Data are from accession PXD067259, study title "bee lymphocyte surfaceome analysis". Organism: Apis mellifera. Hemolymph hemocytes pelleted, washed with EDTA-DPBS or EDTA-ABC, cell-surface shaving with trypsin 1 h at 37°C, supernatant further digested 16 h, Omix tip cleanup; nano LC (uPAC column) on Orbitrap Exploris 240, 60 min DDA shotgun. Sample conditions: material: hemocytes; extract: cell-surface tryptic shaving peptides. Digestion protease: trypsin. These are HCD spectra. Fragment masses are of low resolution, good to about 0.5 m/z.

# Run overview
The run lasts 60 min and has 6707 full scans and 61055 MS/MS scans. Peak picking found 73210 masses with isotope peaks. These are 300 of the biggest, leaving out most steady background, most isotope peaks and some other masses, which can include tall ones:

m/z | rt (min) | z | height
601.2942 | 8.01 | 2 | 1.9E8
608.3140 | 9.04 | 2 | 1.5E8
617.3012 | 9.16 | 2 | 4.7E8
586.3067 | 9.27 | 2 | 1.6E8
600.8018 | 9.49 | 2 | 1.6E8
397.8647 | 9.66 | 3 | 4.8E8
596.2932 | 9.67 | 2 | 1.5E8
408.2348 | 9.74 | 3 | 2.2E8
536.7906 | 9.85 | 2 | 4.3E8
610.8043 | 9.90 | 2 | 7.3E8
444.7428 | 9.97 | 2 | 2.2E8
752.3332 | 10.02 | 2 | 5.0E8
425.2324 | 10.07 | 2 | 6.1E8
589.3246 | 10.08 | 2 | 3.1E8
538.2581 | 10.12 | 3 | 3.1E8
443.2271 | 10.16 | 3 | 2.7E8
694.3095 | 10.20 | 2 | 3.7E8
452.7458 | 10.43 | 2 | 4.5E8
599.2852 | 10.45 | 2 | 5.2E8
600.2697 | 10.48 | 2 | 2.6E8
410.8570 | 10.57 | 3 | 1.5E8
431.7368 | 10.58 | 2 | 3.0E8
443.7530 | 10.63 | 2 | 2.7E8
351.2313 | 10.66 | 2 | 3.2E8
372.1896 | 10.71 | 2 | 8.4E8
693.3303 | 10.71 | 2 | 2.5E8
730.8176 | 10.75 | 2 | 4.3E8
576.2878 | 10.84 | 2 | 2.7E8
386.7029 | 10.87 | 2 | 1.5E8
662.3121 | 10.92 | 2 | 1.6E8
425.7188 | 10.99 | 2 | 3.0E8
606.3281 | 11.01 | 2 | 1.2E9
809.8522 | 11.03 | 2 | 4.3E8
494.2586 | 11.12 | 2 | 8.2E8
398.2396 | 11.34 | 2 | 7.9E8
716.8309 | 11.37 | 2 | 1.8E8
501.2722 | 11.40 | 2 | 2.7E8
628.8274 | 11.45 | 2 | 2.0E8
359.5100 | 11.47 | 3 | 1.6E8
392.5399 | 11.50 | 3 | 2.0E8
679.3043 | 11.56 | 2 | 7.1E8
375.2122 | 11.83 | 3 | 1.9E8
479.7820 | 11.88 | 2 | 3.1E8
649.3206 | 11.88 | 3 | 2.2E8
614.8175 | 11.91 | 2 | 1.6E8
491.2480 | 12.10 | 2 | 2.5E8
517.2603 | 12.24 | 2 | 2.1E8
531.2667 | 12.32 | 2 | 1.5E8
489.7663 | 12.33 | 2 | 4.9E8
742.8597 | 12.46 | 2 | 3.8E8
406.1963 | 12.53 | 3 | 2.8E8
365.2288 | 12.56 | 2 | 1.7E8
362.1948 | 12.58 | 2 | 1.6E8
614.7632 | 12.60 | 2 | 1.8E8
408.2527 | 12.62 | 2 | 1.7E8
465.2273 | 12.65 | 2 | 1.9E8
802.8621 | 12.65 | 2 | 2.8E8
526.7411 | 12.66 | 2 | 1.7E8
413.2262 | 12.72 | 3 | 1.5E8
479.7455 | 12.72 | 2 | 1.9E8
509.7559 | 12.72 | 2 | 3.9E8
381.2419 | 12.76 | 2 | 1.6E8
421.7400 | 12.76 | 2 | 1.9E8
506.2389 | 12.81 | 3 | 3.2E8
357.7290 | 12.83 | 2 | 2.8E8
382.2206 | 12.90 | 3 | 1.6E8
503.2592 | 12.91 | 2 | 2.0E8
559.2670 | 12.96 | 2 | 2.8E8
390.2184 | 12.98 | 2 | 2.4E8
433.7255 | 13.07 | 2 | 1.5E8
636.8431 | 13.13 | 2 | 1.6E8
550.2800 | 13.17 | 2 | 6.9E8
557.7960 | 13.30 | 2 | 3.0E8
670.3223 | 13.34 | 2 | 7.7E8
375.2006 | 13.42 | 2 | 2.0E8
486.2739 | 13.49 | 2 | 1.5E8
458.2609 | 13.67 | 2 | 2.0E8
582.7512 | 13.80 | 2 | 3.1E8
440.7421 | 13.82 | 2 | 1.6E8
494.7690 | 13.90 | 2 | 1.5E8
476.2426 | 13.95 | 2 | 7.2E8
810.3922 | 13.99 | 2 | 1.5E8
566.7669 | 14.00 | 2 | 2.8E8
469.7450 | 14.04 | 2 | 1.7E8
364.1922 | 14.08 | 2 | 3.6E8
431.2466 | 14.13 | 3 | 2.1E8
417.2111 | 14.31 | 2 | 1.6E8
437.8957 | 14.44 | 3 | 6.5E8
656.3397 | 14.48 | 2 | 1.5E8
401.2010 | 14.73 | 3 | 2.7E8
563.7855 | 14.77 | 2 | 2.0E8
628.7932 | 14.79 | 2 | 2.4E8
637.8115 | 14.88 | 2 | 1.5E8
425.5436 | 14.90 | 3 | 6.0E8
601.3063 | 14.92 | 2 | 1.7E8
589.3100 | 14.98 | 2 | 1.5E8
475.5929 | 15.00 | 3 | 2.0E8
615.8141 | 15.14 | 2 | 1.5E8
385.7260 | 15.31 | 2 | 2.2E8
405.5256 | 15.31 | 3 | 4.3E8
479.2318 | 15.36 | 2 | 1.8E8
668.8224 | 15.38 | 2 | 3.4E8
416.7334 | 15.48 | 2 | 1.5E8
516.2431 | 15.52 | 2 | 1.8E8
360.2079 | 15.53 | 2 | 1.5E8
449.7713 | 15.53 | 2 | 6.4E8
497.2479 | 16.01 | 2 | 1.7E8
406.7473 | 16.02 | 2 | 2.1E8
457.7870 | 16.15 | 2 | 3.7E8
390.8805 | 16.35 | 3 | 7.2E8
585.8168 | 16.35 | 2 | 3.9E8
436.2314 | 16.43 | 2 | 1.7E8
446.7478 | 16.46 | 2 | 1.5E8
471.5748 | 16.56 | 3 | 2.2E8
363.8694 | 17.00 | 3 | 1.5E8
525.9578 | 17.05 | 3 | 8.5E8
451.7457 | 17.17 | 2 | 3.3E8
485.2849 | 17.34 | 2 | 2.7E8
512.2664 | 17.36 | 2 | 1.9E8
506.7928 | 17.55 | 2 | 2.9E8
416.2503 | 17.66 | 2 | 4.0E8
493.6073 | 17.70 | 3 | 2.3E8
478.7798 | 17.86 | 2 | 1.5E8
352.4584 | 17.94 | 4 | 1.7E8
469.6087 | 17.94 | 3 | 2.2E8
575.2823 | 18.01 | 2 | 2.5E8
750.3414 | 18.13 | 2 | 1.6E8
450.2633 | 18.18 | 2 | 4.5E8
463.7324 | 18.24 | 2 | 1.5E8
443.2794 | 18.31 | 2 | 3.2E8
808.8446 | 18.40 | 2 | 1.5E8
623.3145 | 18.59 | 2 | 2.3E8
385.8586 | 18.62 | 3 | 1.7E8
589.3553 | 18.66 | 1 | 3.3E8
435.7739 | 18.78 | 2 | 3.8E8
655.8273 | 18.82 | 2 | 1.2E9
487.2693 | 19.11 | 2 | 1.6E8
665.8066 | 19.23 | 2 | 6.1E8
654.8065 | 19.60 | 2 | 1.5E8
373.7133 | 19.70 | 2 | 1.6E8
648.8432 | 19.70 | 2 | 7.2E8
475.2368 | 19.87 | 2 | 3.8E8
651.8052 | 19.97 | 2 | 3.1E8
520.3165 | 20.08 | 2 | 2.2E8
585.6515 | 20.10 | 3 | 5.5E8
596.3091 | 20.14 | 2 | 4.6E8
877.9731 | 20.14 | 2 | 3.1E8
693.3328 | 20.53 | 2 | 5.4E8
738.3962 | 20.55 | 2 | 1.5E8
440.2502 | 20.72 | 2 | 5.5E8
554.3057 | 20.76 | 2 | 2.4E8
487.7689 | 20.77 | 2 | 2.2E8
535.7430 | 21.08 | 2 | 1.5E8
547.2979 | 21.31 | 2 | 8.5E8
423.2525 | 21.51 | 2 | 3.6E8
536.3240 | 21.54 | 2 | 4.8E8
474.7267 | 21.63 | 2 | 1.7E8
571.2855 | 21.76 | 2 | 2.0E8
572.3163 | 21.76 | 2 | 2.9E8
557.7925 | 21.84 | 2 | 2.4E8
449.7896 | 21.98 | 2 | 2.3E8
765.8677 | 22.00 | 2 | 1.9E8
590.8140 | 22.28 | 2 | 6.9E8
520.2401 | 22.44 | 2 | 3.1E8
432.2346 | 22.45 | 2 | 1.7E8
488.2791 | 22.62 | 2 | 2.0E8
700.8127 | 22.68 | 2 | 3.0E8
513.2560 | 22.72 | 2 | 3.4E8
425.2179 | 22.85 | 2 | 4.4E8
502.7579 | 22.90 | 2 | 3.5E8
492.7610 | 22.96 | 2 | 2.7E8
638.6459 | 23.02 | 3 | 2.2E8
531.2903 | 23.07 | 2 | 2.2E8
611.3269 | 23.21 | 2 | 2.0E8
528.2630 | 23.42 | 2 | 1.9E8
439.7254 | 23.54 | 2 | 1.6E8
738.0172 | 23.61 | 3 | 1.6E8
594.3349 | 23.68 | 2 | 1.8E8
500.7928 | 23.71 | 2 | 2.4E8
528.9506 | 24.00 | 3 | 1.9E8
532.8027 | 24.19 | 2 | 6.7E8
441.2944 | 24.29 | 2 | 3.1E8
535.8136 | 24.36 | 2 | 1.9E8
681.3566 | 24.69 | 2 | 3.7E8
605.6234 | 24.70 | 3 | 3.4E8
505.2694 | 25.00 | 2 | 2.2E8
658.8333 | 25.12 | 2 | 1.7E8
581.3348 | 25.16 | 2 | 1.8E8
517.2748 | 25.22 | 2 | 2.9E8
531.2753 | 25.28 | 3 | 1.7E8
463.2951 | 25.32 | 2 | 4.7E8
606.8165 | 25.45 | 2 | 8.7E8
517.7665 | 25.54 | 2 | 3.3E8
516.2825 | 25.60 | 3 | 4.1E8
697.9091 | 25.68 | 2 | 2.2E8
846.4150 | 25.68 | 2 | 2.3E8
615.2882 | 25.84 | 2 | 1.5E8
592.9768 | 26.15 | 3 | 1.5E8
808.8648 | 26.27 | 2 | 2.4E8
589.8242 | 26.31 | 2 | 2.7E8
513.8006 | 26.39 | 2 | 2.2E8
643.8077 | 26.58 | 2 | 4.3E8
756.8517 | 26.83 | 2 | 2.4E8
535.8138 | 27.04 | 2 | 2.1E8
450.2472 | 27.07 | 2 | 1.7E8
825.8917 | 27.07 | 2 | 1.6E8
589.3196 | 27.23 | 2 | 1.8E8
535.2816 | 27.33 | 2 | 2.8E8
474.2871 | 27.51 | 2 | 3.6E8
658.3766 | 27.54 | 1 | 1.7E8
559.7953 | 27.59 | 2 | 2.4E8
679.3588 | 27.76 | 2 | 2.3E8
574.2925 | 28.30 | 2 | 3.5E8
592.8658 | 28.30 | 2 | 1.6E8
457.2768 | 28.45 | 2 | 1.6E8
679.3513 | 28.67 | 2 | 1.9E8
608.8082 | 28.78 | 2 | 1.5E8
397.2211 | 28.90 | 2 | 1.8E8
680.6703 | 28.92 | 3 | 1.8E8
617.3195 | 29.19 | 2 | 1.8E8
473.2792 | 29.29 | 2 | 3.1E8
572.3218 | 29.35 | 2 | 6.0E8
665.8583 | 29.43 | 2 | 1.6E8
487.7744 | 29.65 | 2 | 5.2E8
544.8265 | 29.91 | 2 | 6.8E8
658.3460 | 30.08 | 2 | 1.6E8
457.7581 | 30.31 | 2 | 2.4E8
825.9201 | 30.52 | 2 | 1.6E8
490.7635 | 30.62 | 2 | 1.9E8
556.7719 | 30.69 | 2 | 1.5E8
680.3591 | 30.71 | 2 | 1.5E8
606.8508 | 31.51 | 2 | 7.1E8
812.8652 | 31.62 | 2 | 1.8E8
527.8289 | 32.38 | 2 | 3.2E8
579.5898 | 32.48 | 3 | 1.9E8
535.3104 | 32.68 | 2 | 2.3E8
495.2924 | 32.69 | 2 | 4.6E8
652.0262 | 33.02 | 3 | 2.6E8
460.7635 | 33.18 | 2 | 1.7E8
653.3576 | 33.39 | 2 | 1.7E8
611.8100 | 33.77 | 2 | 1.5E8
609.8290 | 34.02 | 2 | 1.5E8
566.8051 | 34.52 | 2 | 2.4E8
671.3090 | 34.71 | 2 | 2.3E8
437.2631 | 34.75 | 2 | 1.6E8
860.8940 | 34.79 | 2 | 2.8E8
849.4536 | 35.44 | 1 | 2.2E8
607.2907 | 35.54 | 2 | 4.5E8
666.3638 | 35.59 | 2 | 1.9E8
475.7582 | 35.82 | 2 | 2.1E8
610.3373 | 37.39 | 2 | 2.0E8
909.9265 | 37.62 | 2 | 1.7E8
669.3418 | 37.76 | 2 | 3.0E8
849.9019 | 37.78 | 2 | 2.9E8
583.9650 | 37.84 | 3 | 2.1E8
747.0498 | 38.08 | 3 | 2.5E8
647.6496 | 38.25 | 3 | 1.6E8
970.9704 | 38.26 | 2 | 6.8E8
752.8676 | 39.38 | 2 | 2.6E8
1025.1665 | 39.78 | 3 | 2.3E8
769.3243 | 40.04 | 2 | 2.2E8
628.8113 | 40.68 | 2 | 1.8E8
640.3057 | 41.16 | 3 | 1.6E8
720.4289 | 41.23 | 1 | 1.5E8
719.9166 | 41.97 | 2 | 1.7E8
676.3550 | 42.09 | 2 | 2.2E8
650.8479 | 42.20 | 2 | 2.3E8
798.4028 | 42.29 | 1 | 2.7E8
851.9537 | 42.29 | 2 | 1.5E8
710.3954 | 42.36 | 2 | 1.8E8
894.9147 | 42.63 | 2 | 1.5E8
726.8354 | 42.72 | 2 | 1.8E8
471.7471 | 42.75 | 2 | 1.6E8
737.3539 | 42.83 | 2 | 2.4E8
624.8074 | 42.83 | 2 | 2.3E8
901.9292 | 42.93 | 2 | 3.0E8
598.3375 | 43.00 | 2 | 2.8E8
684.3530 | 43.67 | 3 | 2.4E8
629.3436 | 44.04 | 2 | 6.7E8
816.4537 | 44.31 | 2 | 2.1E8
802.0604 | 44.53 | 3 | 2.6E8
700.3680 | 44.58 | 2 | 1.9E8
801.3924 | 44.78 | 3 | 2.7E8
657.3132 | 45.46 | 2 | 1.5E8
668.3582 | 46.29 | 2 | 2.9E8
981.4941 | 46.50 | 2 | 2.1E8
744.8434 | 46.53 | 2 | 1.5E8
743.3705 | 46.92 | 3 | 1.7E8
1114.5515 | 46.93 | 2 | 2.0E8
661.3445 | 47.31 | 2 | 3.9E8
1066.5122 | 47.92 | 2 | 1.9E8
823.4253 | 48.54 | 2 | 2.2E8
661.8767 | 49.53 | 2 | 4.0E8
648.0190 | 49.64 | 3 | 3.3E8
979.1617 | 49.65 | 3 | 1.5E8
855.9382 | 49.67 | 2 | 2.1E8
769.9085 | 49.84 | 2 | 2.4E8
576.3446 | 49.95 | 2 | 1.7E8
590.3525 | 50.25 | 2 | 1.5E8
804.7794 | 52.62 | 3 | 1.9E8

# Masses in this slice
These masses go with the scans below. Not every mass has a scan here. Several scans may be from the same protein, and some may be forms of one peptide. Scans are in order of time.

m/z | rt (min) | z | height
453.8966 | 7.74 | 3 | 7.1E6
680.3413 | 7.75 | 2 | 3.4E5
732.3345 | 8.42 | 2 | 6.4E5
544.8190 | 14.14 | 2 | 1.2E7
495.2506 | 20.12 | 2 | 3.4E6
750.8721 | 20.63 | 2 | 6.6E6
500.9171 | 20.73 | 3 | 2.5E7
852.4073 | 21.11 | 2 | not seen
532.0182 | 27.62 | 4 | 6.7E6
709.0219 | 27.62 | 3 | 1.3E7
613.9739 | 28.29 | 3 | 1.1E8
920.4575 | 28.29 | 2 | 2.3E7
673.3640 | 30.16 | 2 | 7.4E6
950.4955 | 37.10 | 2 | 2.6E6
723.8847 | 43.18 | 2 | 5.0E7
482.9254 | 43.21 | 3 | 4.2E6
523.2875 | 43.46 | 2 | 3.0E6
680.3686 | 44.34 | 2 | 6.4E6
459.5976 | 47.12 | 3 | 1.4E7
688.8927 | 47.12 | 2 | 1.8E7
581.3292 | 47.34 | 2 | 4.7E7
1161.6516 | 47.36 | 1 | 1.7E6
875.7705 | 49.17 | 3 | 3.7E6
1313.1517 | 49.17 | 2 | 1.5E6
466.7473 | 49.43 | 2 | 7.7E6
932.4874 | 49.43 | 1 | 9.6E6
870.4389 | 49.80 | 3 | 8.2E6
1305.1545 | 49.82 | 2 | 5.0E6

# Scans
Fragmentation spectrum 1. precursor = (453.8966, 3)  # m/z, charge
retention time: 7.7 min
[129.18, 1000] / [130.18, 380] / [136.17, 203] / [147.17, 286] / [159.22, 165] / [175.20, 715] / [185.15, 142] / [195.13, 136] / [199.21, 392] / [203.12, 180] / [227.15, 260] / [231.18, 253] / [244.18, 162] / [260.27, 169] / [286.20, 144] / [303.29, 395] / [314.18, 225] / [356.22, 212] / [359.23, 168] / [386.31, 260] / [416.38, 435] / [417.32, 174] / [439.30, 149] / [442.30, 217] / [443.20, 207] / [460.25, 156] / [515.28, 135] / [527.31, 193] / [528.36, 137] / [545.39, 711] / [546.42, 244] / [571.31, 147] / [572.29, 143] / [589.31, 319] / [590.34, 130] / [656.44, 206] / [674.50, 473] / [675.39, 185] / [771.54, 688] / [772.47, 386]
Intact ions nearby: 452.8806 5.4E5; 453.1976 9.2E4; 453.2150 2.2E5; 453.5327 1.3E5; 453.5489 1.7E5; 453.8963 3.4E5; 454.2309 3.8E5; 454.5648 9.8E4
Fragment assignments:
175.20	y1 +R
303.29	y2 +K
416.38	y3 +I
545.39	y4 +E
674.50	y5 +E
771.54	y6 +P
386.31	y6++
244.18	b2 +KD
359.23	b3 +D
460.25	b4 +T
589.31	b5 +E
656.44	y5-H2O
227.15	b2-NH3
571.31	b5-H2O
286.20	b5-H2O++ or y2-NH3
546.42	y4 M+1
590.34	b5 M+1
675.39	y5 M+1
772.47	y6 M+1
Top hit: KDDTEPEEIKR 99%
Source protein: Heat shock protein cognate 5 (408605, A0A7M6ULL9)

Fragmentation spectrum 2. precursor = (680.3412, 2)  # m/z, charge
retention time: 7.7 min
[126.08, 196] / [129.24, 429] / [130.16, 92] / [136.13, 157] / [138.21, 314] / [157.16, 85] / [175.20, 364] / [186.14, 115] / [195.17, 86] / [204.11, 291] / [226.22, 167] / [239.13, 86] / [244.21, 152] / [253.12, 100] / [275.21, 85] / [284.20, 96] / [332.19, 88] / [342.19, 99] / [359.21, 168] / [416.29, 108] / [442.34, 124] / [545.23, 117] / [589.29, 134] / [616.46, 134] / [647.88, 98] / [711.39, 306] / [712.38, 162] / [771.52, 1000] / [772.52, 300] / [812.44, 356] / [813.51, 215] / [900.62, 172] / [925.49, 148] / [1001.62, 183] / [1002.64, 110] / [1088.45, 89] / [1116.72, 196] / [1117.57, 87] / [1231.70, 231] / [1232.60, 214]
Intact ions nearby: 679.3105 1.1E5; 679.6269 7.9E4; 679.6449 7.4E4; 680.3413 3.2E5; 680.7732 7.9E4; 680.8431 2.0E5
The same neutral mass as scan 1, in a different charge state and at about the same time. The peaks in common include scan 1's b2, b3, b5, y1, y3 and y6.
Fragment assignments:
175.20	y1 +R
416.29	y3 +IK
771.52	y6 +PEE
900.62	y7 +E
1001.62	y8 +T
1116.72	y9 +D
1231.70	y10 +D
616.46	y10++
244.21	b2 +KD
359.21	b3 +D
589.29	b5 +TE
157.16	y1-H2O
226.22	b2-H2O
342.19	b3-NH3
442.34	b4-H2O
772.52	y6 M+1
1002.64	y8 M+1
1117.57	y9 M+1
1232.60	y10 M+1
Top hit: KDDTEPEEIKR 99%
Source protein: Heat shock protein cognate 5 (408605, A0A7M6ULL9)

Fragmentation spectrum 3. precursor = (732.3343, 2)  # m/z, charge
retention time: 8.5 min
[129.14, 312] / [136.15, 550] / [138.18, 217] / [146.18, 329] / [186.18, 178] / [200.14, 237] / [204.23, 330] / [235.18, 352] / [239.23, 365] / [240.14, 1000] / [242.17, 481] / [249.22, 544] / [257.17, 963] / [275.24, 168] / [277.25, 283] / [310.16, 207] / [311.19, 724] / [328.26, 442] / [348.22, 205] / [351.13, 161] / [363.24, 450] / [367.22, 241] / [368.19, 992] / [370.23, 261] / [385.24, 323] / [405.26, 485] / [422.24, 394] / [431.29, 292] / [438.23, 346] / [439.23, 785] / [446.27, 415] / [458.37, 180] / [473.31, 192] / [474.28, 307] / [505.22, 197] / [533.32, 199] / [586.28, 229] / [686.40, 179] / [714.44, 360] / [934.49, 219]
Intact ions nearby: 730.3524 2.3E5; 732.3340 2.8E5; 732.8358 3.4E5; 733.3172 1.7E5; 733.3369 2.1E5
Fragment assignments:
505.22	y4
934.49	y8
431.29	b4
129.14	y1-H2O
586.28	y5-H2O
Top hit: STQNVTDNVDENK 60%
Source protein: RNA-binding protein 28 (LOC552112, A0A7M7GUB3), if the peptide is right

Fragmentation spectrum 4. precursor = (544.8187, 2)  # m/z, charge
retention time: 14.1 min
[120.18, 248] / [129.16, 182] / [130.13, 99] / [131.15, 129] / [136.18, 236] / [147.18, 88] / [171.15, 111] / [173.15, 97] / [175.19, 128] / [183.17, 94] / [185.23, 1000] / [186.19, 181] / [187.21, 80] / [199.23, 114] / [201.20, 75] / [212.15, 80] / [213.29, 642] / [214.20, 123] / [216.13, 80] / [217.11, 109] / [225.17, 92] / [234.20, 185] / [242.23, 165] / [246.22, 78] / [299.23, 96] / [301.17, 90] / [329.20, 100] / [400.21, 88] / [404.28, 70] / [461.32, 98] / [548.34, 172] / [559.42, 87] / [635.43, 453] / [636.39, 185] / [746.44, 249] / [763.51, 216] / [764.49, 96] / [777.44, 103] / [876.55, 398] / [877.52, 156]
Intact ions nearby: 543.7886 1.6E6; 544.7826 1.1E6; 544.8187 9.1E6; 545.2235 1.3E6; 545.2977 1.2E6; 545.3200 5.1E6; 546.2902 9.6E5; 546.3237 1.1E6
Fragment assignments:
147.18	y1 +K
234.20	y2 +S
404.28	y4 +GL
461.32	y5 +G
548.34	y6 +S
635.43	y7 +S
763.51	y8 +Q
876.55	y9 +I
213.29	b2 +IV
129.16	y1-H2O
216.13	y2-H2O
746.44	y8-NH3
185.23	a2
636.39	y7 M+1
764.49	y8 M+1
877.52	y9 M+1
Top hit: IVIQSSGGLSK 99%
Source protein: Heat shock protein cognate 5 (408605, A0A7M6ULL9)

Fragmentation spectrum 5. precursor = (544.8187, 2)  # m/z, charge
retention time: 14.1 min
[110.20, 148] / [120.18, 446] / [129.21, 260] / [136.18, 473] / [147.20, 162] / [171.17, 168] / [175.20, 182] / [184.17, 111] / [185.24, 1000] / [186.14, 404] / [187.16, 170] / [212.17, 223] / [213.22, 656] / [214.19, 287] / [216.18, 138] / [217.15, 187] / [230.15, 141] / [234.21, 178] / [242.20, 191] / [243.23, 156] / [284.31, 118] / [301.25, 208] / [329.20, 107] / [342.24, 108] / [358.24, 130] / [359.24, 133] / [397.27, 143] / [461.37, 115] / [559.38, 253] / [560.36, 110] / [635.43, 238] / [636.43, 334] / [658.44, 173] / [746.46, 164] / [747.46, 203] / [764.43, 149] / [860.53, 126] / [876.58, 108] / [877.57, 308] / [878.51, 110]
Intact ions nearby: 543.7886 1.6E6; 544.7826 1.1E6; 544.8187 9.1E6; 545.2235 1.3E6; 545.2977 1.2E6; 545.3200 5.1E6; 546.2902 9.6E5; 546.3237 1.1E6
Same precursor as scan 4 and at about the same time. Recurring here: scan 4's b2, y1, y2, y5, y7 and y9.
Fragment assignments:
147.20	y1 +K
234.21	y2 +S
461.37	y5 +GGL
635.43	y7 +SS
876.58	y9 +IQ
213.22	b2 +IV
129.21	y1-H2O
216.18	y2-H2O
217.15	y2-NH3
329.20	y3-H2O
746.46	y8-NH3
185.24	a2
Top hit: IVIQSSGGLSK 99%
Source protein: Heat shock protein cognate 5 (408605, A0A7M6ULL9)

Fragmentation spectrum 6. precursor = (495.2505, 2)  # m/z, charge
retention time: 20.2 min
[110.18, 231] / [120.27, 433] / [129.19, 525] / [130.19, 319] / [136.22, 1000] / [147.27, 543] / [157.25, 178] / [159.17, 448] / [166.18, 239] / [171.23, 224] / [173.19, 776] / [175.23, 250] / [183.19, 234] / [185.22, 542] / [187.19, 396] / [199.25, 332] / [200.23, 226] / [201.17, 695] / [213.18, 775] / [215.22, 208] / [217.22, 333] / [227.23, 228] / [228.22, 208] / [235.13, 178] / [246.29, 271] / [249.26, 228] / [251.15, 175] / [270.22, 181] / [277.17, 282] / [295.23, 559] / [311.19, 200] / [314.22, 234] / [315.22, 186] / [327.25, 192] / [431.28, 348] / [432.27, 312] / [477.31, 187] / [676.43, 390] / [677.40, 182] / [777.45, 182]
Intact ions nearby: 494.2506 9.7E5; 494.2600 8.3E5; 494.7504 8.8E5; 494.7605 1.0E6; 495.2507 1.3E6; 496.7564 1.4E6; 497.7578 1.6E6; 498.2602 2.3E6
Fragment assignments:
147.27	y1 +K
246.29	y2 +V
432.27	y4 +GE
676.43	y6 +PF
777.45	y7 +T
213.18	b2 +PD
314.22	b3 +T
129.19	y1-H2O
185.22	a2
120.27	immonium F
677.40	y6 M+1
Top hit: PDTPFGEVK 99%
Source protein: ATP synthase subunit f, mitochondrial (409930, A0A7M7TF03)

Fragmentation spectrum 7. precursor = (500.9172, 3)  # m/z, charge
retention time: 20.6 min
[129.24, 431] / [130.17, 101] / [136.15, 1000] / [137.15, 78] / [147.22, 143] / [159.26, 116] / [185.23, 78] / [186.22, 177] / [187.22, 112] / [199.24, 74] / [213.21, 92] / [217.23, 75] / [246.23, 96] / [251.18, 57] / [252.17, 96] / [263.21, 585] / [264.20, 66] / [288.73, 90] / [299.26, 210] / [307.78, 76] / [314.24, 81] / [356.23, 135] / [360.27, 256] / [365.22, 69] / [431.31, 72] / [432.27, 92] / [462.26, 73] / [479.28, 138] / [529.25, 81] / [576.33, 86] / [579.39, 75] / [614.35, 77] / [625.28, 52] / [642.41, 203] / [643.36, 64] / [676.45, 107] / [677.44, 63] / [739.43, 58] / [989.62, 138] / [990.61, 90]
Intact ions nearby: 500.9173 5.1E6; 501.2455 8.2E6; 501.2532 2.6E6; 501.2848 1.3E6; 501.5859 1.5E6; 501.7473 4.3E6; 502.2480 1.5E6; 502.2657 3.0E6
Relative to scan 6, the neutral mass is about 511.24 Da heavier. The peaks in common include that scan's y1, y2, y4 and y6.
Fragment assignments:
147.22	y1 +K
246.23	y2 +V
432.27	y4 +GE
579.39	y5 +F
676.45	y6 +P
989.62	y9 +PDT
129.24	y1-H2O
299.26	a2
356.23	a3
136.15	immonium Y
990.61	y9 M+1
Top hit: YYGKPDTPFGEVK 99%
Source protein: ATP synthase subunit f, mitochondrial (409930, A0A7M7TF03)

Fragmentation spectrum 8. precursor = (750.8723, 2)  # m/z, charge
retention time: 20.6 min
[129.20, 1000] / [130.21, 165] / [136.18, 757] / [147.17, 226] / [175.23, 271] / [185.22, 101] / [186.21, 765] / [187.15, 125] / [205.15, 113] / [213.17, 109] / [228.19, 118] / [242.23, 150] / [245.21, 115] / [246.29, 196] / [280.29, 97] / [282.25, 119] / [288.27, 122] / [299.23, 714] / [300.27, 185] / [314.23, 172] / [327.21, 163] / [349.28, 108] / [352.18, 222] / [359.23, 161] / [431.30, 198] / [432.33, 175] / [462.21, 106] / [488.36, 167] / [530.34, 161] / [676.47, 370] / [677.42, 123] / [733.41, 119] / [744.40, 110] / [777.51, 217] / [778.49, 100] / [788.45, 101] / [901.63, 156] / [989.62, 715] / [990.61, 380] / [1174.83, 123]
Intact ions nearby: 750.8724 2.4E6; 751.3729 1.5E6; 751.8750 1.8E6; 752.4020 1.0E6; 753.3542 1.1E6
The same neutral mass as scan 7, at another charge and at about the same time. Recurring here: scan 7's y1, y2, y4, y6 and y9.
Fragment assignments:
147.17	y1 +K
246.29	y2 +V
432.33	y4 +GE
676.47	y6 +PF
777.51	y7 +T
989.62	y9 +PD
1174.83	y11 +GK
327.21	b2 +YY
129.20	y1-H2O
228.19	y2-H2O
299.23	a2
677.42	y6 M+1
778.49	y7 M+1
990.61	y9 M+1
Top hit: YYGKPDTPFGEVK 99%
Source protein: ATP synthase subunit f, mitochondrial (409930, A0A7M7TF03)

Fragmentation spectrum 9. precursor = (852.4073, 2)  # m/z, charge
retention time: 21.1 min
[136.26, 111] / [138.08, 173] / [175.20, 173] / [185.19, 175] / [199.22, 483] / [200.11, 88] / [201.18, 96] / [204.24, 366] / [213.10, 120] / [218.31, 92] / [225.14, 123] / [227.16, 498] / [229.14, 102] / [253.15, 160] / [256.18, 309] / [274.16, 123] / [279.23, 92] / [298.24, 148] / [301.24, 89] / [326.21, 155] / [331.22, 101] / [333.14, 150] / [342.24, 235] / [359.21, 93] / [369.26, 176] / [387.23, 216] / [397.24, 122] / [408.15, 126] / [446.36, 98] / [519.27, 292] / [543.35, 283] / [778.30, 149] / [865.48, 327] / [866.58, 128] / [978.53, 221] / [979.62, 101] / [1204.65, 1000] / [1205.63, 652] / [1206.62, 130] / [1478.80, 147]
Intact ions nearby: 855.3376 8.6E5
Fragment assignments:
175.20	y1 +R
519.27	y4 +SQE
778.30	y7 +GSD
865.48	y8 +S
978.53	y9 +L
1204.65	y11 +PE
227.16	b2 +LL
342.24	b3 +D
199.22	a2
866.58	y8 M+1
979.62	y9 M+1
1205.63	y11 M+1
Top hit: LLDSAPELSGSDSQER 99%
Source protein: E3 ubiquitin-protein ligase (409382, A0A7M7GR45)

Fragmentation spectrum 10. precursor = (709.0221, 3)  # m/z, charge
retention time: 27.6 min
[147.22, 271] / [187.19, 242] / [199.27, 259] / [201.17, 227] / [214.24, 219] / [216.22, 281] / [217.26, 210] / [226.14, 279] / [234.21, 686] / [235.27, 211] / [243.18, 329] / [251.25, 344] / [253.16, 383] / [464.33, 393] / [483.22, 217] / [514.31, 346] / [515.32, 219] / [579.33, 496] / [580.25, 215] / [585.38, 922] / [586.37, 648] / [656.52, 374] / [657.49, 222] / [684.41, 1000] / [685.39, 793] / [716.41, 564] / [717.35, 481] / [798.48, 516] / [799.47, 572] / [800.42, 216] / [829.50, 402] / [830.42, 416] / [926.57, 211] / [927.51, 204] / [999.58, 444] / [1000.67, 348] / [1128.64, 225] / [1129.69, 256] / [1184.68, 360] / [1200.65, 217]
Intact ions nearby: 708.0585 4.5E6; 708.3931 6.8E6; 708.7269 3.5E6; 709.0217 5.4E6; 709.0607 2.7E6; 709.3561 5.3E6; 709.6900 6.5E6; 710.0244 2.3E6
Fragment assignments:
147.22	y1 +K
234.21	y2 +S
464.33	y4 +TE
579.33	y5 +D
716.41	y6 +H
829.50	y7 +I
999.58	y9 +GI
1128.64	y10 +E
514.31	b4
585.38	b5 +A
684.41	b6 +V
798.48	b7 +N
926.57	b8 +Q
216.22	y2-H2O
580.25	y5 M+1
1000.67	y9 M+1
Top hit: ERVEAVNQAEGIIHDTESK 99%
Source protein: Heat shock protein cognate 5 (408605, A0A7M6ULL9)

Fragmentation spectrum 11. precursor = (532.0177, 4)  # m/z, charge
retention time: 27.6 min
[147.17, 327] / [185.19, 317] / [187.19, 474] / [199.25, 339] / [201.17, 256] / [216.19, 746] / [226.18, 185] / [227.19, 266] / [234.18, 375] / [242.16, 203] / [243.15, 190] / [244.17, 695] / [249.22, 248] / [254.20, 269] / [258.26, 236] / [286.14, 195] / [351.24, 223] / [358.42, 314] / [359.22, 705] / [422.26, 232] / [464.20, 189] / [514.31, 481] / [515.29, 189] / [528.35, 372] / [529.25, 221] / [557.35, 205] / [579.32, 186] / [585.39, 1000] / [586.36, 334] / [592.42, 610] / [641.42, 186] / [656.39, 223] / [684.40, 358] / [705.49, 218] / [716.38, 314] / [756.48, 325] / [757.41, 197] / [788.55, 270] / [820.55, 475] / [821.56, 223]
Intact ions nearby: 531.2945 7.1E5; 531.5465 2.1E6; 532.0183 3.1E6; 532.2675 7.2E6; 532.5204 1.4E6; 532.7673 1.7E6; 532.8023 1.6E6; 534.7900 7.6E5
The same neutral mass as scan 10, in a different charge state and at about the same time. Recurring here: that scan's b4, b5, b6, y1, y2, y4, y5 and y6.
Fragment assignments:
147.17	y1 +K
234.18	y2 +S
464.20	y4 +TE
579.32	y5 +D
716.38	y6 +H
286.14	b2 +ER
514.31	b4 +VE
585.39	b5 +A
684.40	b6 +V
592.42	b11++
705.49	b13++ +II
557.35	a5
656.39	a6
515.29	b4 M+1
586.36	b5 M+1
Top hit: ERVEAVNQAEGIIHDTESK 99%
Source protein: Heat shock protein cognate 5 (408605, A0A7M6ULL9)

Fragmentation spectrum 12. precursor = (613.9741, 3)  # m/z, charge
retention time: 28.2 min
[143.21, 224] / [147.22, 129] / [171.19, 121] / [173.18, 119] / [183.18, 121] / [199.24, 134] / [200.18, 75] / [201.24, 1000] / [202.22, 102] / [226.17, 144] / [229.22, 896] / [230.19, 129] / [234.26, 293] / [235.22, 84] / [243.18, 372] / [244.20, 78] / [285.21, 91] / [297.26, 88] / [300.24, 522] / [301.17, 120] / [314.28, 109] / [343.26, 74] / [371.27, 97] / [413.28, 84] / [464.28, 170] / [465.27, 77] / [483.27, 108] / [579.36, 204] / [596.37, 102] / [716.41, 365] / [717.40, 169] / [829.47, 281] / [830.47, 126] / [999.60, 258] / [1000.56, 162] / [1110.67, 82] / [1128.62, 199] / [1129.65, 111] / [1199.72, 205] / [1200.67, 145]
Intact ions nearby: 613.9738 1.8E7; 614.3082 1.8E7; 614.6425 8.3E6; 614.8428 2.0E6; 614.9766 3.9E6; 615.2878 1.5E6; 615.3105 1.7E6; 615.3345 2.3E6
Against scan 11, this peptide measures about 285.14 Da lighter. Shared peaks include scan 11's y1, y2, y4, y5 and y6. Moved by the same mass: scan 11's b4 to 229.22 (b2 here), b5 to 300.24 (b3 here).
Fragment assignments:
147.22	y1 +K
234.26	y2 +S
464.28	y4 +TE
579.36	y5 +D
716.41	y6 +H
829.47	y7 +I
999.60	y9 +GI
1128.62	y10 +E
1199.72	y11 +A
229.22	b2 +VE
300.24	b3 +A
1110.67	y10-H2O
201.24	a2
371.27	a4 or y10-H2O+++
717.40	y6 M+1
830.47	y7 M+1
1000.56	y9 M+1
1129.65	y10 M+1
1200.67	y11 M+1
Top hit: VEAVNQAEGIIHDTESK 99%
Source protein: Heat shock protein cognate 5 (408605, A0A7M6ULL9)

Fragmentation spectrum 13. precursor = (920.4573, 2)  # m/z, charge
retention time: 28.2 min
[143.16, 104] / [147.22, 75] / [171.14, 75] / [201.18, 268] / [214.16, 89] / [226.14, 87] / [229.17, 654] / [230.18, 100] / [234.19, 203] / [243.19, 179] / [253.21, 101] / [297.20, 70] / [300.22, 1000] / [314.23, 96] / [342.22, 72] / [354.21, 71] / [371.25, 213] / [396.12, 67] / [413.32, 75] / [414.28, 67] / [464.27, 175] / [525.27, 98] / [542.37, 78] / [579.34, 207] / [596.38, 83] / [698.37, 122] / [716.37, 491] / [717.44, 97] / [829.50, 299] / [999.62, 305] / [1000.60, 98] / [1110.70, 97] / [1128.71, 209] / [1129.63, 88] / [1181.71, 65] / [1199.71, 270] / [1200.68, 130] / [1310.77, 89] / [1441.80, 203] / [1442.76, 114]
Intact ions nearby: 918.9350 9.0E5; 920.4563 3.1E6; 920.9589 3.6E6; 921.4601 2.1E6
Same neutral mass as scan 12, at another charge and at about the same time. Recurring here: that scan's y2, y4, y5, y6, y7, y9, y10 and y11.
Fragment assignments:
147.22	y1 +K
234.19	y2 +S
464.27	y4 +TE
579.34	y5 +D
716.37	y6 +H
829.50	y7 +I
999.62	y9 +GI
1128.71	y10 +E
1199.71	y11 +A
1441.80	y13 +NQ
229.17	b2 +VE
300.22	b3 +A
698.37	y6-H2O
1110.70	y10-H2O
1181.71	y11-H2O
1310.77	y12-NH3
201.18	a2
371.25	a4
717.44	y6 M+1
1000.60	y9 M+1
1129.63	y10 M+1
1200.68	y11 M+1
1442.76	y13 M+1
Top hit: VEAVNQAEGIIHDTESK 99%
Source protein: Heat shock protein cognate 5 (408605, A0A7M6ULL9)

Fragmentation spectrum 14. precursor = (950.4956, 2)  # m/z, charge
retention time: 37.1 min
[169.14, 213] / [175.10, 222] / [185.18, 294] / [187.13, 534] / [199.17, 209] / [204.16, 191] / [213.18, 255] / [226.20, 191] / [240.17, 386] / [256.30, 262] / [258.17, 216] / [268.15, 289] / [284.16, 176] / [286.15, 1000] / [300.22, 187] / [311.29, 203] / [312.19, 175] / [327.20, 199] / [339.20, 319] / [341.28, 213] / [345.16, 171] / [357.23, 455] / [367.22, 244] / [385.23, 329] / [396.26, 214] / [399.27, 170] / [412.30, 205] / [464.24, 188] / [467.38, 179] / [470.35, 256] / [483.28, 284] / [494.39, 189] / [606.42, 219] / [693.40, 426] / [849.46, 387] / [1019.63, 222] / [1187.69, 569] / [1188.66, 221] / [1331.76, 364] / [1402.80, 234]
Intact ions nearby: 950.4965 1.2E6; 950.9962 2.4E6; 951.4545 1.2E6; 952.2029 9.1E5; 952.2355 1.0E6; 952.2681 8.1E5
Fragment assignments:
464.24	y4
606.42	y6 +AA
693.40	y7 +S
849.46	y9 +GV
1019.63	y11 +AV
1187.69	y13 +PA
1331.76	y15 +GS
1402.80	y16 +A
187.13	b2 +EG
286.15	b3 +V
385.23	b4 +V
169.14	b2-H2O
268.15	b3-H2O
367.22	b4-H2O
258.17	a3
357.23	a4
470.35	a5
1188.66	y13 M+1
Top hit: EGVVLAGSPAAVGVSAADMAK 99%
Source protein: RNA-binding protein 28 (LOC552112, A0A7M7GUB3)

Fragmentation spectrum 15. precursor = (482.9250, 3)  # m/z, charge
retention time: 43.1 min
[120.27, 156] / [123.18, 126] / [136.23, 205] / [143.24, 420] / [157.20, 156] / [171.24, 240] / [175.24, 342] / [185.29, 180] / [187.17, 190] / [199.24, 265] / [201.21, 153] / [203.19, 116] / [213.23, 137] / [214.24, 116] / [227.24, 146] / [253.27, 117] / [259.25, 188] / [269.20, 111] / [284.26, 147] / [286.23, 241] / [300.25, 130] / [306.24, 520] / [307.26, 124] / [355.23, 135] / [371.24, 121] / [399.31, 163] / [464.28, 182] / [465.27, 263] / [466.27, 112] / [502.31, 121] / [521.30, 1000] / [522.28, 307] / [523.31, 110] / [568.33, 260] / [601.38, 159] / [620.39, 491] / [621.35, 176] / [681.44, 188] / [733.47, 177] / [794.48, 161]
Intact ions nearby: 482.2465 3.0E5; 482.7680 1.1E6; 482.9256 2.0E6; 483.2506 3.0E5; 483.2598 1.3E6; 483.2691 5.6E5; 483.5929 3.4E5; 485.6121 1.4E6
Fragment assignments:
175.24	y1 +R
464.28	y4 +GMT
521.30	y5 +G
620.39	y6 +V
733.47	y7 +L
203.19	b2 +SD
502.31	b5 +IGE
601.38	b6 +V
157.20	y1-H2O
355.23	b4-H2O
522.28	y5 M+1
621.35	y6 M+1
Top hit: SDIGEVLLVGGMTR 99%
Source protein: Heat shock protein cognate 5 (408605, A0A7M6ULL9)

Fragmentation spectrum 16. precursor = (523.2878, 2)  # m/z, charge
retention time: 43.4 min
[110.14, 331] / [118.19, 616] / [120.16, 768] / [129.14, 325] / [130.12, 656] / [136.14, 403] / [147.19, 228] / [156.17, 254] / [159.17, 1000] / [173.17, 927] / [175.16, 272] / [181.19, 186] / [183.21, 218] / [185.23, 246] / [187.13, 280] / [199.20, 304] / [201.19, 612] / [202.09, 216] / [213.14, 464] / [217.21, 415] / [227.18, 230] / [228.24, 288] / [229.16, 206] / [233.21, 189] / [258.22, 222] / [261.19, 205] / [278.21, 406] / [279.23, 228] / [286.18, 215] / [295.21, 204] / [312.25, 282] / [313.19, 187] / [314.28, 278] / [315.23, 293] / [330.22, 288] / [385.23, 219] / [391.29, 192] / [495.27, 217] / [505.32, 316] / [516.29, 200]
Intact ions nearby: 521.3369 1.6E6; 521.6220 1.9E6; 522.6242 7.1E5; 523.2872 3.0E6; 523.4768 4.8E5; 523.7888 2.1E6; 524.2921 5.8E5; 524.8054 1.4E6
Fragment assignments: none
Top hit: no reliable match

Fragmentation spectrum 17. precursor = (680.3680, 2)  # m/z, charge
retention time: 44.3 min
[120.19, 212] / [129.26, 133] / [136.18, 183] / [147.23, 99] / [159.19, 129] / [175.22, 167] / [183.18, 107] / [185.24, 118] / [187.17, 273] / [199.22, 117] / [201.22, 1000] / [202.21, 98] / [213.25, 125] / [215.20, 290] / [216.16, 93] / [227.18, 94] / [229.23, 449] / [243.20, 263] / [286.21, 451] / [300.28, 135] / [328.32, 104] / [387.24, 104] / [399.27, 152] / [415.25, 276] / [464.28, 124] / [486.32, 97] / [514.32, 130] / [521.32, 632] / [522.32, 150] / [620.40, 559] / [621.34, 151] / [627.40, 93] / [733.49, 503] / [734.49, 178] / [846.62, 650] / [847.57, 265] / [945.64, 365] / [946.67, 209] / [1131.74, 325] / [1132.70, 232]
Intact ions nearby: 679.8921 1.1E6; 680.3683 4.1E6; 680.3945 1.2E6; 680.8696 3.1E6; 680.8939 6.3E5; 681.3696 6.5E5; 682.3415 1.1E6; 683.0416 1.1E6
Against scan 15, this peptide measures about 87.03 Da lighter. Shared peaks include that scan's y1, y4, y5, y6 and y7. Shifted by that mass: scan 15's b5 to 415.25 (b4 here), b6 to 514.32 (b5 here).
Fragment assignments:
175.22	y1 +R
464.28	y4 +GMT
521.32	y5 +G
620.40	y6 +V
733.49	y7 +L
846.62	y8 +L
945.64	y9 +V
1131.74	y11 +GE
229.23	b2 +DI
286.21	b3 +G
415.25	b4 +E
514.32	b5 +V
627.40	b6 +L
201.22	a2
387.24	a4
486.32	a5
522.32	y5 M+1
621.34	y6 M+1
734.49	y7 M+1
847.57	y8 M+1
946.67	y9 M+1
1132.70	y11 M+1
Top hit: DIGEVLLVGGMTR 99%
Source protein: Heat shock protein cognate 5 (408605, A0A7M6ULL9)

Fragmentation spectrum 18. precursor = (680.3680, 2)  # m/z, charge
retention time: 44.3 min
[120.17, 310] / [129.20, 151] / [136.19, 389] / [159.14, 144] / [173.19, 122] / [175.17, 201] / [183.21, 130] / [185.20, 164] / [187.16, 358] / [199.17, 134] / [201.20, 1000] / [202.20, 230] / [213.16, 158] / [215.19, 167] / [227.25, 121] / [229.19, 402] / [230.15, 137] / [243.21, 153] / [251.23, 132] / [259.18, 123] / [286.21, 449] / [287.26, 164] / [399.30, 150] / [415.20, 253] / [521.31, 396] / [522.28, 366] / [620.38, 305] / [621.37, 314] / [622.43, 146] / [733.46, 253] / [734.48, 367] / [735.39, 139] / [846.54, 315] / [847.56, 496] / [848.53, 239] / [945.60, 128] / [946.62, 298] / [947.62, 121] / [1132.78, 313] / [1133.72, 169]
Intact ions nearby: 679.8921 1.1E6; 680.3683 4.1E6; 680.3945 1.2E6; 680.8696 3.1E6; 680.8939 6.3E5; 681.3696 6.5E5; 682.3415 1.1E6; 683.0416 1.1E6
Same precursor as scan 17 and at about the same time. Recurring here: that scan's b3, b4, y1, y5, y6, y7, y8 and y9.
Fragment assignments:
175.17	y1 +R
521.31	y5
620.38	y6 +V
733.46	y7 +L
846.54	y8 +L
945.60	y9 +V
229.19	b2 +DI
286.21	b3 +G
415.20	b4 +E
259.18	y2-NH3
201.20	a2
Top hit: DIGEVLLVGGMTR 99%
Source protein: Heat shock protein cognate 5 (408605, A0A7M6ULL9)

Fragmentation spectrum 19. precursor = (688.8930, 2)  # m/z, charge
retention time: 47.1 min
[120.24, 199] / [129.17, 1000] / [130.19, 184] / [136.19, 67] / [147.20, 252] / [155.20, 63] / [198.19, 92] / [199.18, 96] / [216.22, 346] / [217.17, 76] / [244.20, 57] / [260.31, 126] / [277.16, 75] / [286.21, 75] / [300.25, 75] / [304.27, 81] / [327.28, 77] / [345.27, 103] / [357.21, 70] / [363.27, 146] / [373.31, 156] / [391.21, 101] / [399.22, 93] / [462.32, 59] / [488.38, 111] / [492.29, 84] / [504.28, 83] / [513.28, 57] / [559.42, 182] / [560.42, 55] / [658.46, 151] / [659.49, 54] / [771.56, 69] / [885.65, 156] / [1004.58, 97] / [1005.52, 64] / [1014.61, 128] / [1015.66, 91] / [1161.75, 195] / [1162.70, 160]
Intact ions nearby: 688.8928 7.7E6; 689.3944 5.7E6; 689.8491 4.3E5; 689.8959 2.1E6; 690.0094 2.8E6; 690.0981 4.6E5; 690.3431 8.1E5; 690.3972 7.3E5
Fragment assignments:
147.20	y1 +K
260.31	y2 +I
373.31	y3 +L
488.38	y4 +D
559.42	y5 +A
658.46	y6 +V
771.56	y7 +L
885.65	y8 +N
1014.61	y9 +E
1161.75	y10 +F
216.22	b2 +SK
363.27	b3 +F
492.29	b4 +E
1004.58	b9
129.17	y1-H2O
198.19	b2-H2O
199.18	b2-NH3
345.27	b3-H2O
120.24	immonium F
560.42	y5 M+1
659.49	y6 M+1
1005.52	b9 M+1
1015.66	y9 M+1
1162.70	y10 M+1
Top hit: SKFENLVADLIK 99%
Source protein: Heat shock protein cognate 5 (408605, A0A7M6ULL9)

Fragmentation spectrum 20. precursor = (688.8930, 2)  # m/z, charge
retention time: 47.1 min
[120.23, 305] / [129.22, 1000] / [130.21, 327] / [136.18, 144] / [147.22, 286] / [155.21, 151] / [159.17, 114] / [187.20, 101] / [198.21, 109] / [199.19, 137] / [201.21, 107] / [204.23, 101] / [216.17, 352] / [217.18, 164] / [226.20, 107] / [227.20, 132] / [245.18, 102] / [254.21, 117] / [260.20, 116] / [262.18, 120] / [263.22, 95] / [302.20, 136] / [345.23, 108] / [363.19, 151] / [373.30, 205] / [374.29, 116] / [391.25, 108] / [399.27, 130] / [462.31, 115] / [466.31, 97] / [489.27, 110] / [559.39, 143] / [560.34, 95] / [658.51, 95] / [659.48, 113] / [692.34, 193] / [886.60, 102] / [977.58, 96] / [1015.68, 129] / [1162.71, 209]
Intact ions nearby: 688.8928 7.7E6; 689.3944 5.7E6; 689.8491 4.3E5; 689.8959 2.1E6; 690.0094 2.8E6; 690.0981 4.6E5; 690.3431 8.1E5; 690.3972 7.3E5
The same precursor as scan 19 and at about the same time. Shared peaks include that scan's b2, b3, y1, y2, y3, y5 and y6.
Fragment assignments:
147.22	y1 +K
260.20	y2 +I
373.30	y3 +L
559.39	y5 +AD
658.51	y6 +V
216.17	b2 +SK
363.19	b3 +F
129.22	y1-H2O
198.21	b2-H2O
199.19	b2-NH3
345.23	b3-H2O
120.23	immonium F
Top hit: SKFENLVADLIK 99%
Source protein: Heat shock protein cognate 5 (408605, A0A7M6ULL9)

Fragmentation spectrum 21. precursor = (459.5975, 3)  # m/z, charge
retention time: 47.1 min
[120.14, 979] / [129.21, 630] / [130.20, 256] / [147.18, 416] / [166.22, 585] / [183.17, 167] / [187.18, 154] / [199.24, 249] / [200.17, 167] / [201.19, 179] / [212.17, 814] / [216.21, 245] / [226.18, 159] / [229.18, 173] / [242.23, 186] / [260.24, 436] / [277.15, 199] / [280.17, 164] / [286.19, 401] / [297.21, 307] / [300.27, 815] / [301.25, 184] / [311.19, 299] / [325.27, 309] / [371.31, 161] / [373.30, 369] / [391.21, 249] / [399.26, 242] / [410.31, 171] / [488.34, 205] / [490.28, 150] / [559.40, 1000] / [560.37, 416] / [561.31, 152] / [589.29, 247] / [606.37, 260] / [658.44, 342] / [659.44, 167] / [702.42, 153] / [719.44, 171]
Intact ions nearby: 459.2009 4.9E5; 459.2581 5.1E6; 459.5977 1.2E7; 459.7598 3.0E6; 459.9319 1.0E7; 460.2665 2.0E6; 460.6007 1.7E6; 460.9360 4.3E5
Same neutral mass as scan 19, in a different charge state and at about the same time. The peaks in common include that scan's b2, y1, y2, y3, y4, y5 and y6.
Fragment assignments:
147.18	y1 +K
260.24	y2 +I
373.30	y3 +L
187.18	y3++
488.34	y4 +D
559.40	y5 +A
658.44	y6 +V
216.21	b2 +SK
606.37	b5 +FEN
719.44	b6 +L
129.21	y1-H2O
242.23	y2-H2O
199.24	b2-NH3
589.29	b5-NH3
702.42	b6-NH3
120.14	immonium F
560.37	y5 M+1
659.44	y6 M+1
Top hit: SKFENLVADLIK 99%
Source protein: Heat shock protein cognate 5 (408605, A0A7M6ULL9)

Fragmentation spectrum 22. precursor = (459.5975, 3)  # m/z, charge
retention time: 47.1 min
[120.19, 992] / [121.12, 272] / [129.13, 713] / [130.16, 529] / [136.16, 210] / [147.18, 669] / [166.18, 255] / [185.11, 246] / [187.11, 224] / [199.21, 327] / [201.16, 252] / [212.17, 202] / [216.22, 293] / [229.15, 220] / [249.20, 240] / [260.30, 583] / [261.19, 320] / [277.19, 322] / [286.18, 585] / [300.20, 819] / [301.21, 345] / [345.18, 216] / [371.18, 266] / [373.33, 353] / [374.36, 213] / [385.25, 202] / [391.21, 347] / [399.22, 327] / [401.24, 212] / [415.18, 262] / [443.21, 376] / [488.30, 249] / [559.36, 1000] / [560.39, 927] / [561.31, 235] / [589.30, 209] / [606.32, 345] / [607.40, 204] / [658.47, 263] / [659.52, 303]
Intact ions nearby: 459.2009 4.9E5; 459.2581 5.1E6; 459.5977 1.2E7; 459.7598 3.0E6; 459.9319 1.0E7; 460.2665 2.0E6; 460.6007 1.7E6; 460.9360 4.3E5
The same precursor as scan 21 and at about the same time. The peaks in common include scan 21's b2, b5, y1, y2, y3, y4, y5 and y6.
Fragment assignments:
147.18	y1 +K
260.30	y2 +I
373.33	y3 +L
488.30	y4 +D
559.36	y5 +A
658.47	y6 +V
443.21	y8++ +NL
216.22	b2 +SK
606.32	b5 +FEN
129.13	y1-H2O
345.18	b3-H2O
589.30	b5-NH3
120.19	immonium F
Top hit: SKFENLVADLIK 99%
Source protein: Heat shock protein cognate 5 (408605, A0A7M6ULL9)

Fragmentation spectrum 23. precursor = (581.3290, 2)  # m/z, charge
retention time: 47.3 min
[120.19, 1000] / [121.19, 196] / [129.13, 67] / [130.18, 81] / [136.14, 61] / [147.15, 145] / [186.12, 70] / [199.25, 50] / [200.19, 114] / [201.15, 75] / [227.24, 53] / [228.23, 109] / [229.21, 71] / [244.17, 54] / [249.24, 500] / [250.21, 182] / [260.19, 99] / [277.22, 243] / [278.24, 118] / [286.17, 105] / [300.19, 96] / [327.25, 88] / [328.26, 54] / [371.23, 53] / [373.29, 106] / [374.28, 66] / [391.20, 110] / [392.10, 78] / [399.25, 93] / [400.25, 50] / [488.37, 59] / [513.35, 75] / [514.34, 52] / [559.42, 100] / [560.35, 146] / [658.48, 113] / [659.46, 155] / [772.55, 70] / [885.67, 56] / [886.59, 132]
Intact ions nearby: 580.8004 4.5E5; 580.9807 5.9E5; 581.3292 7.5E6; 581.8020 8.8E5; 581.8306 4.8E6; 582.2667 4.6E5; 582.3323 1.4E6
Against scan 21, the neutral mass is about 215.13 Da lighter. The peaks in common include scan 21's y1, y2, y3, y4, y5 and y6. Moved by the same mass: scan 21's b5 to 391.20 (b3 here).
Fragment assignments:
147.15	y1 +K
260.19	y2 +I
373.29	y3 +L
488.37	y4 +D
559.42	y5 +A
658.48	y6 +V
885.67	y8 +NL
277.22	b2 +FE
391.20	b3 +N
129.13	y1-H2O
130.18	y1-NH3
249.24	a2
Top hit: FENLVADLIK 99%
Source protein: Heat shock protein cognate 5 (408605, A0A7M6ULL9)

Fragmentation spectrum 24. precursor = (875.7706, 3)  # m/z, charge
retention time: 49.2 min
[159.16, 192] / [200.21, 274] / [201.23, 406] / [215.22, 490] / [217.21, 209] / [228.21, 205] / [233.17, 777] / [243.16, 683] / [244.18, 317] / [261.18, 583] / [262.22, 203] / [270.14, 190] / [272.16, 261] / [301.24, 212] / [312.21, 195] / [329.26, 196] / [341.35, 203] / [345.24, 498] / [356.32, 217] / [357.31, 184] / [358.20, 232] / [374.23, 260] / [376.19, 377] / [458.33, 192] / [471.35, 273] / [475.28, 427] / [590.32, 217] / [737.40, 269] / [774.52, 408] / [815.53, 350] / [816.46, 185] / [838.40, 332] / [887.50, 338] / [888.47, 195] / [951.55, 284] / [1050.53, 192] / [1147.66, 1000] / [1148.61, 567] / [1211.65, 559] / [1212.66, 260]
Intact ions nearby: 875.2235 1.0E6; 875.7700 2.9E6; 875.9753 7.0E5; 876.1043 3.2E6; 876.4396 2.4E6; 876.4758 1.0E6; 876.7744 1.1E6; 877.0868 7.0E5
Fragment assignments:
244.18	y2 +PK
301.24	y3 +G
475.28	y5 +SS
590.32	y6 +D
737.40	y7 +M(ox)
838.40	y8 +T
951.55	y9 +L
1211.65	y11 +PY
243.16	b2 +IE
356.32	b3 +L
458.33	y5-NH3
215.22	a2
1212.66	y11 M+1
Top hit: IELSSSLQTDINLPYLTM(ox)DSSGPK 90%
Source protein: Heat shock protein cognate 5 (408605, A0A7M6ULL9)

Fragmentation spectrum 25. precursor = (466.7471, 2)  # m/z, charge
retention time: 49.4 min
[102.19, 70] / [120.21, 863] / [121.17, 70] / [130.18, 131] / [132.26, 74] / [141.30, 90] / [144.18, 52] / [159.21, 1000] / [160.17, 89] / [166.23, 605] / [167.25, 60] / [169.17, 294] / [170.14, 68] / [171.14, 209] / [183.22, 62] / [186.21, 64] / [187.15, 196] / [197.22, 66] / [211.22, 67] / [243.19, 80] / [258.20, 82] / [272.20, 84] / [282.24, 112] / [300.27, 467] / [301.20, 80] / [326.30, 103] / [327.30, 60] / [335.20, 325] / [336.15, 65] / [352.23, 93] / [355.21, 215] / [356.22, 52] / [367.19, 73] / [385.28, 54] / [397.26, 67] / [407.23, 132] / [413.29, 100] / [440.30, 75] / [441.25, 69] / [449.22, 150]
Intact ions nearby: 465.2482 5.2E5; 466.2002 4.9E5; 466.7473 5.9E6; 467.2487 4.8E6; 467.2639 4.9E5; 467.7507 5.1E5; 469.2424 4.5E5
Fragment assignments:
166.23	y1 +F
352.23	y2 +W
171.14	b2 +LG
300.27	b3 +E
413.29	b4 +L
282.24	b3-H2O
272.20	a3
385.28	a4
120.21	immonium F
159.21	immonium W
Top hit: LGELPAWF 98%
Source protein: ATP synthase subunit f, mitochondrial (409930, A0A7M7TF03)

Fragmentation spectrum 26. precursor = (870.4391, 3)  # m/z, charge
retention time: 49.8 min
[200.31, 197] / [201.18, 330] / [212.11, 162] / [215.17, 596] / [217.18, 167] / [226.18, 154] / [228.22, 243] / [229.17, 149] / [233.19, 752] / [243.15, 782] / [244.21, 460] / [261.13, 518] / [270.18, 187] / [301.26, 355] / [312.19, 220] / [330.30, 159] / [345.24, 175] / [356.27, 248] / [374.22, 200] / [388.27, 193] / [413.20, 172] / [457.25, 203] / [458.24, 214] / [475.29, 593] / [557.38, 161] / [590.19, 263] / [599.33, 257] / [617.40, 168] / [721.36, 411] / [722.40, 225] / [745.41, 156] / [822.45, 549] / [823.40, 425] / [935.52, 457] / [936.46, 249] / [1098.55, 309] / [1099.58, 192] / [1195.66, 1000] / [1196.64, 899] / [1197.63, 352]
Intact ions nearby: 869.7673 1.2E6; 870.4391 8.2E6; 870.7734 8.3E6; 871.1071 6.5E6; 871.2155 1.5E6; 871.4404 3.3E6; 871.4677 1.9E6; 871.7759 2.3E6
Against scan 24, this peptide measures about 15.99 Da lighter. The peaks in common include that scan's b2, b3, y2, y3, y5 and y6. Moved by the same mass: scan 24's y7 to 721.36, y8 to 822.45, y9 to 935.52, y11 to 1195.66.
Fragment assignments:
244.21	y2 +PK
301.26	y3 +G
388.27	y4 +S
475.29	y5 +S
590.19	y6 +D
721.36	y7 +M
822.45	y8 +T
935.52	y9 +L
1098.55	y10 +Y
1195.66	y11 +P
243.15	b2 +IE
356.27	b3 +L
617.40	b6 +SSS
226.18	y2-H2O
457.25	y5-H2O
458.24	y5-NH3
599.33	b6-H2O
215.17	a2
722.40	y7 M+1
936.46	y9 M+1
1099.58	y10 M+1
1196.64	y11 M+1
Top hit: IELSSSLQTDINLPYLTMDSSGPK 99%
Source protein: Heat shock protein cognate 5 (408605, A0A7M6ULL9)

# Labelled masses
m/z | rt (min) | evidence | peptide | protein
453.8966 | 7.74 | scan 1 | KDDTEPEEIKR | Heat shock protein cognate 5 (A0A7M6ULL9)
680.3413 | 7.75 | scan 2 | KDDTEPEEIKR | Heat shock protein cognate 5 (A0A7M6ULL9)
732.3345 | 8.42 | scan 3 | STQNVTDNVDENK (uncertain) | RNA-binding protein 28 (A0A7M7GUB3), if the peptide is right
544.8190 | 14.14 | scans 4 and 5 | IVIQSSGGLSK | Heat shock protein cognate 5 (A0A7M6ULL9)
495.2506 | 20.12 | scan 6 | PDTPFGEVK | ATP synthase subunit f, mitochondrial (A0A7M7TF03)
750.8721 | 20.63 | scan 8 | YYGKPDTPFGEVK | ATP synthase subunit f, mitochondrial (A0A7M7TF03)
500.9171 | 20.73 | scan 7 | YYGKPDTPFGEVK | ATP synthase subunit f, mitochondrial (A0A7M7TF03)
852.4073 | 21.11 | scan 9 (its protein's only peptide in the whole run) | LLDSAPELSGSDSQER | E3 ubiquitin-protein ligase (A0A7M7GR45) (rests on one peptide)
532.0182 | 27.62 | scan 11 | ERVEAVNQAEGIIHDTESK | Heat shock protein cognate 5 (A0A7M6ULL9)
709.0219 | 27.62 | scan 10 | ERVEAVNQAEGIIHDTESK | Heat shock protein cognate 5 (A0A7M6ULL9)
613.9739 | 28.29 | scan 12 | VEAVNQAEGIIHDTESK | Heat shock protein cognate 5 (A0A7M6ULL9)
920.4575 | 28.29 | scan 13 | VEAVNQAEGIIHDTESK | Heat shock protein cognate 5 (A0A7M6ULL9)
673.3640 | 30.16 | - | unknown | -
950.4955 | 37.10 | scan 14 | EGVVLAGSPAAVGVSAADMAK | RNA-binding protein 28 (A0A7M7GUB3)
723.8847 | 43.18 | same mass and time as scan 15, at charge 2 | SDIGEVLLVGGMTR | Heat shock protein cognate 5 (A0A7M6ULL9)
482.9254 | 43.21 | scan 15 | SDIGEVLLVGGMTR | Heat shock protein cognate 5 (A0A7M6ULL9)
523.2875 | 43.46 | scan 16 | unknown | -
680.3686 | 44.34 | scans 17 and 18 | DIGEVLLVGGMTR | Heat shock protein cognate 5 (A0A7M6ULL9)
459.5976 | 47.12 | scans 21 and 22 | SKFENLVADLIK | Heat shock protein cognate 5 (A0A7M6ULL9)
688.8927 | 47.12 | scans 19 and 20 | SKFENLVADLIK | Heat shock protein cognate 5 (A0A7M6ULL9)
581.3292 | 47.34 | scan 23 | FENLVADLIK | Heat shock protein cognate 5 (A0A7M6ULL9)
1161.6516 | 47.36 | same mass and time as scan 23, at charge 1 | FENLVADLIK | Heat shock protein cognate 5 (A0A7M6ULL9)
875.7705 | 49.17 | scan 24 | IELSSSLQTDINLPYLTM(ox)DSSGPK | Heat shock protein cognate 5 (A0A7M6ULL9)
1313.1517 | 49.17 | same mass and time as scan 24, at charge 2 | IELSSSLQTDINLPYLTM(ox)DSSGPK | Heat shock protein cognate 5 (A0A7M6ULL9)
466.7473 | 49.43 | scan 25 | LGELPAWF | ATP synthase subunit f, mitochondrial (A0A7M7TF03)
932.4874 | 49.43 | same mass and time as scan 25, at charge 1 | LGELPAWF | ATP synthase subunit f, mitochondrial (A0A7M7TF03)
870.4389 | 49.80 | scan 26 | IELSSSLQTDINLPYLTMDSSGPK | Heat shock protein cognate 5 (A0A7M6ULL9)
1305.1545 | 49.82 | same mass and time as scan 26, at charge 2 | IELSSSLQTDINLPYLTMDSSGPK | Heat shock protein cognate 5 (A0A7M6ULL9)

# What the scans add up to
- Scans 1, 2, 4, 5, 10, 11, 12, 13, 15, 17, 18, 19, 20, 21, 22, 23, 24 and 26: 9 peptides of Heat shock protein cognate 5 (408605, A0A7M6ULL9). These scans cover residues 323-346, 355-366, 384-397, 551-561, 583-601 and 631-641 of its 687 residues.
- Scans 6, 7, 8 and 25: 3 peptides of ATP synthase subunit f, mitochondrial (409930, A0A7M7TF03). These scans cover residues 37-57 of its 121 residues.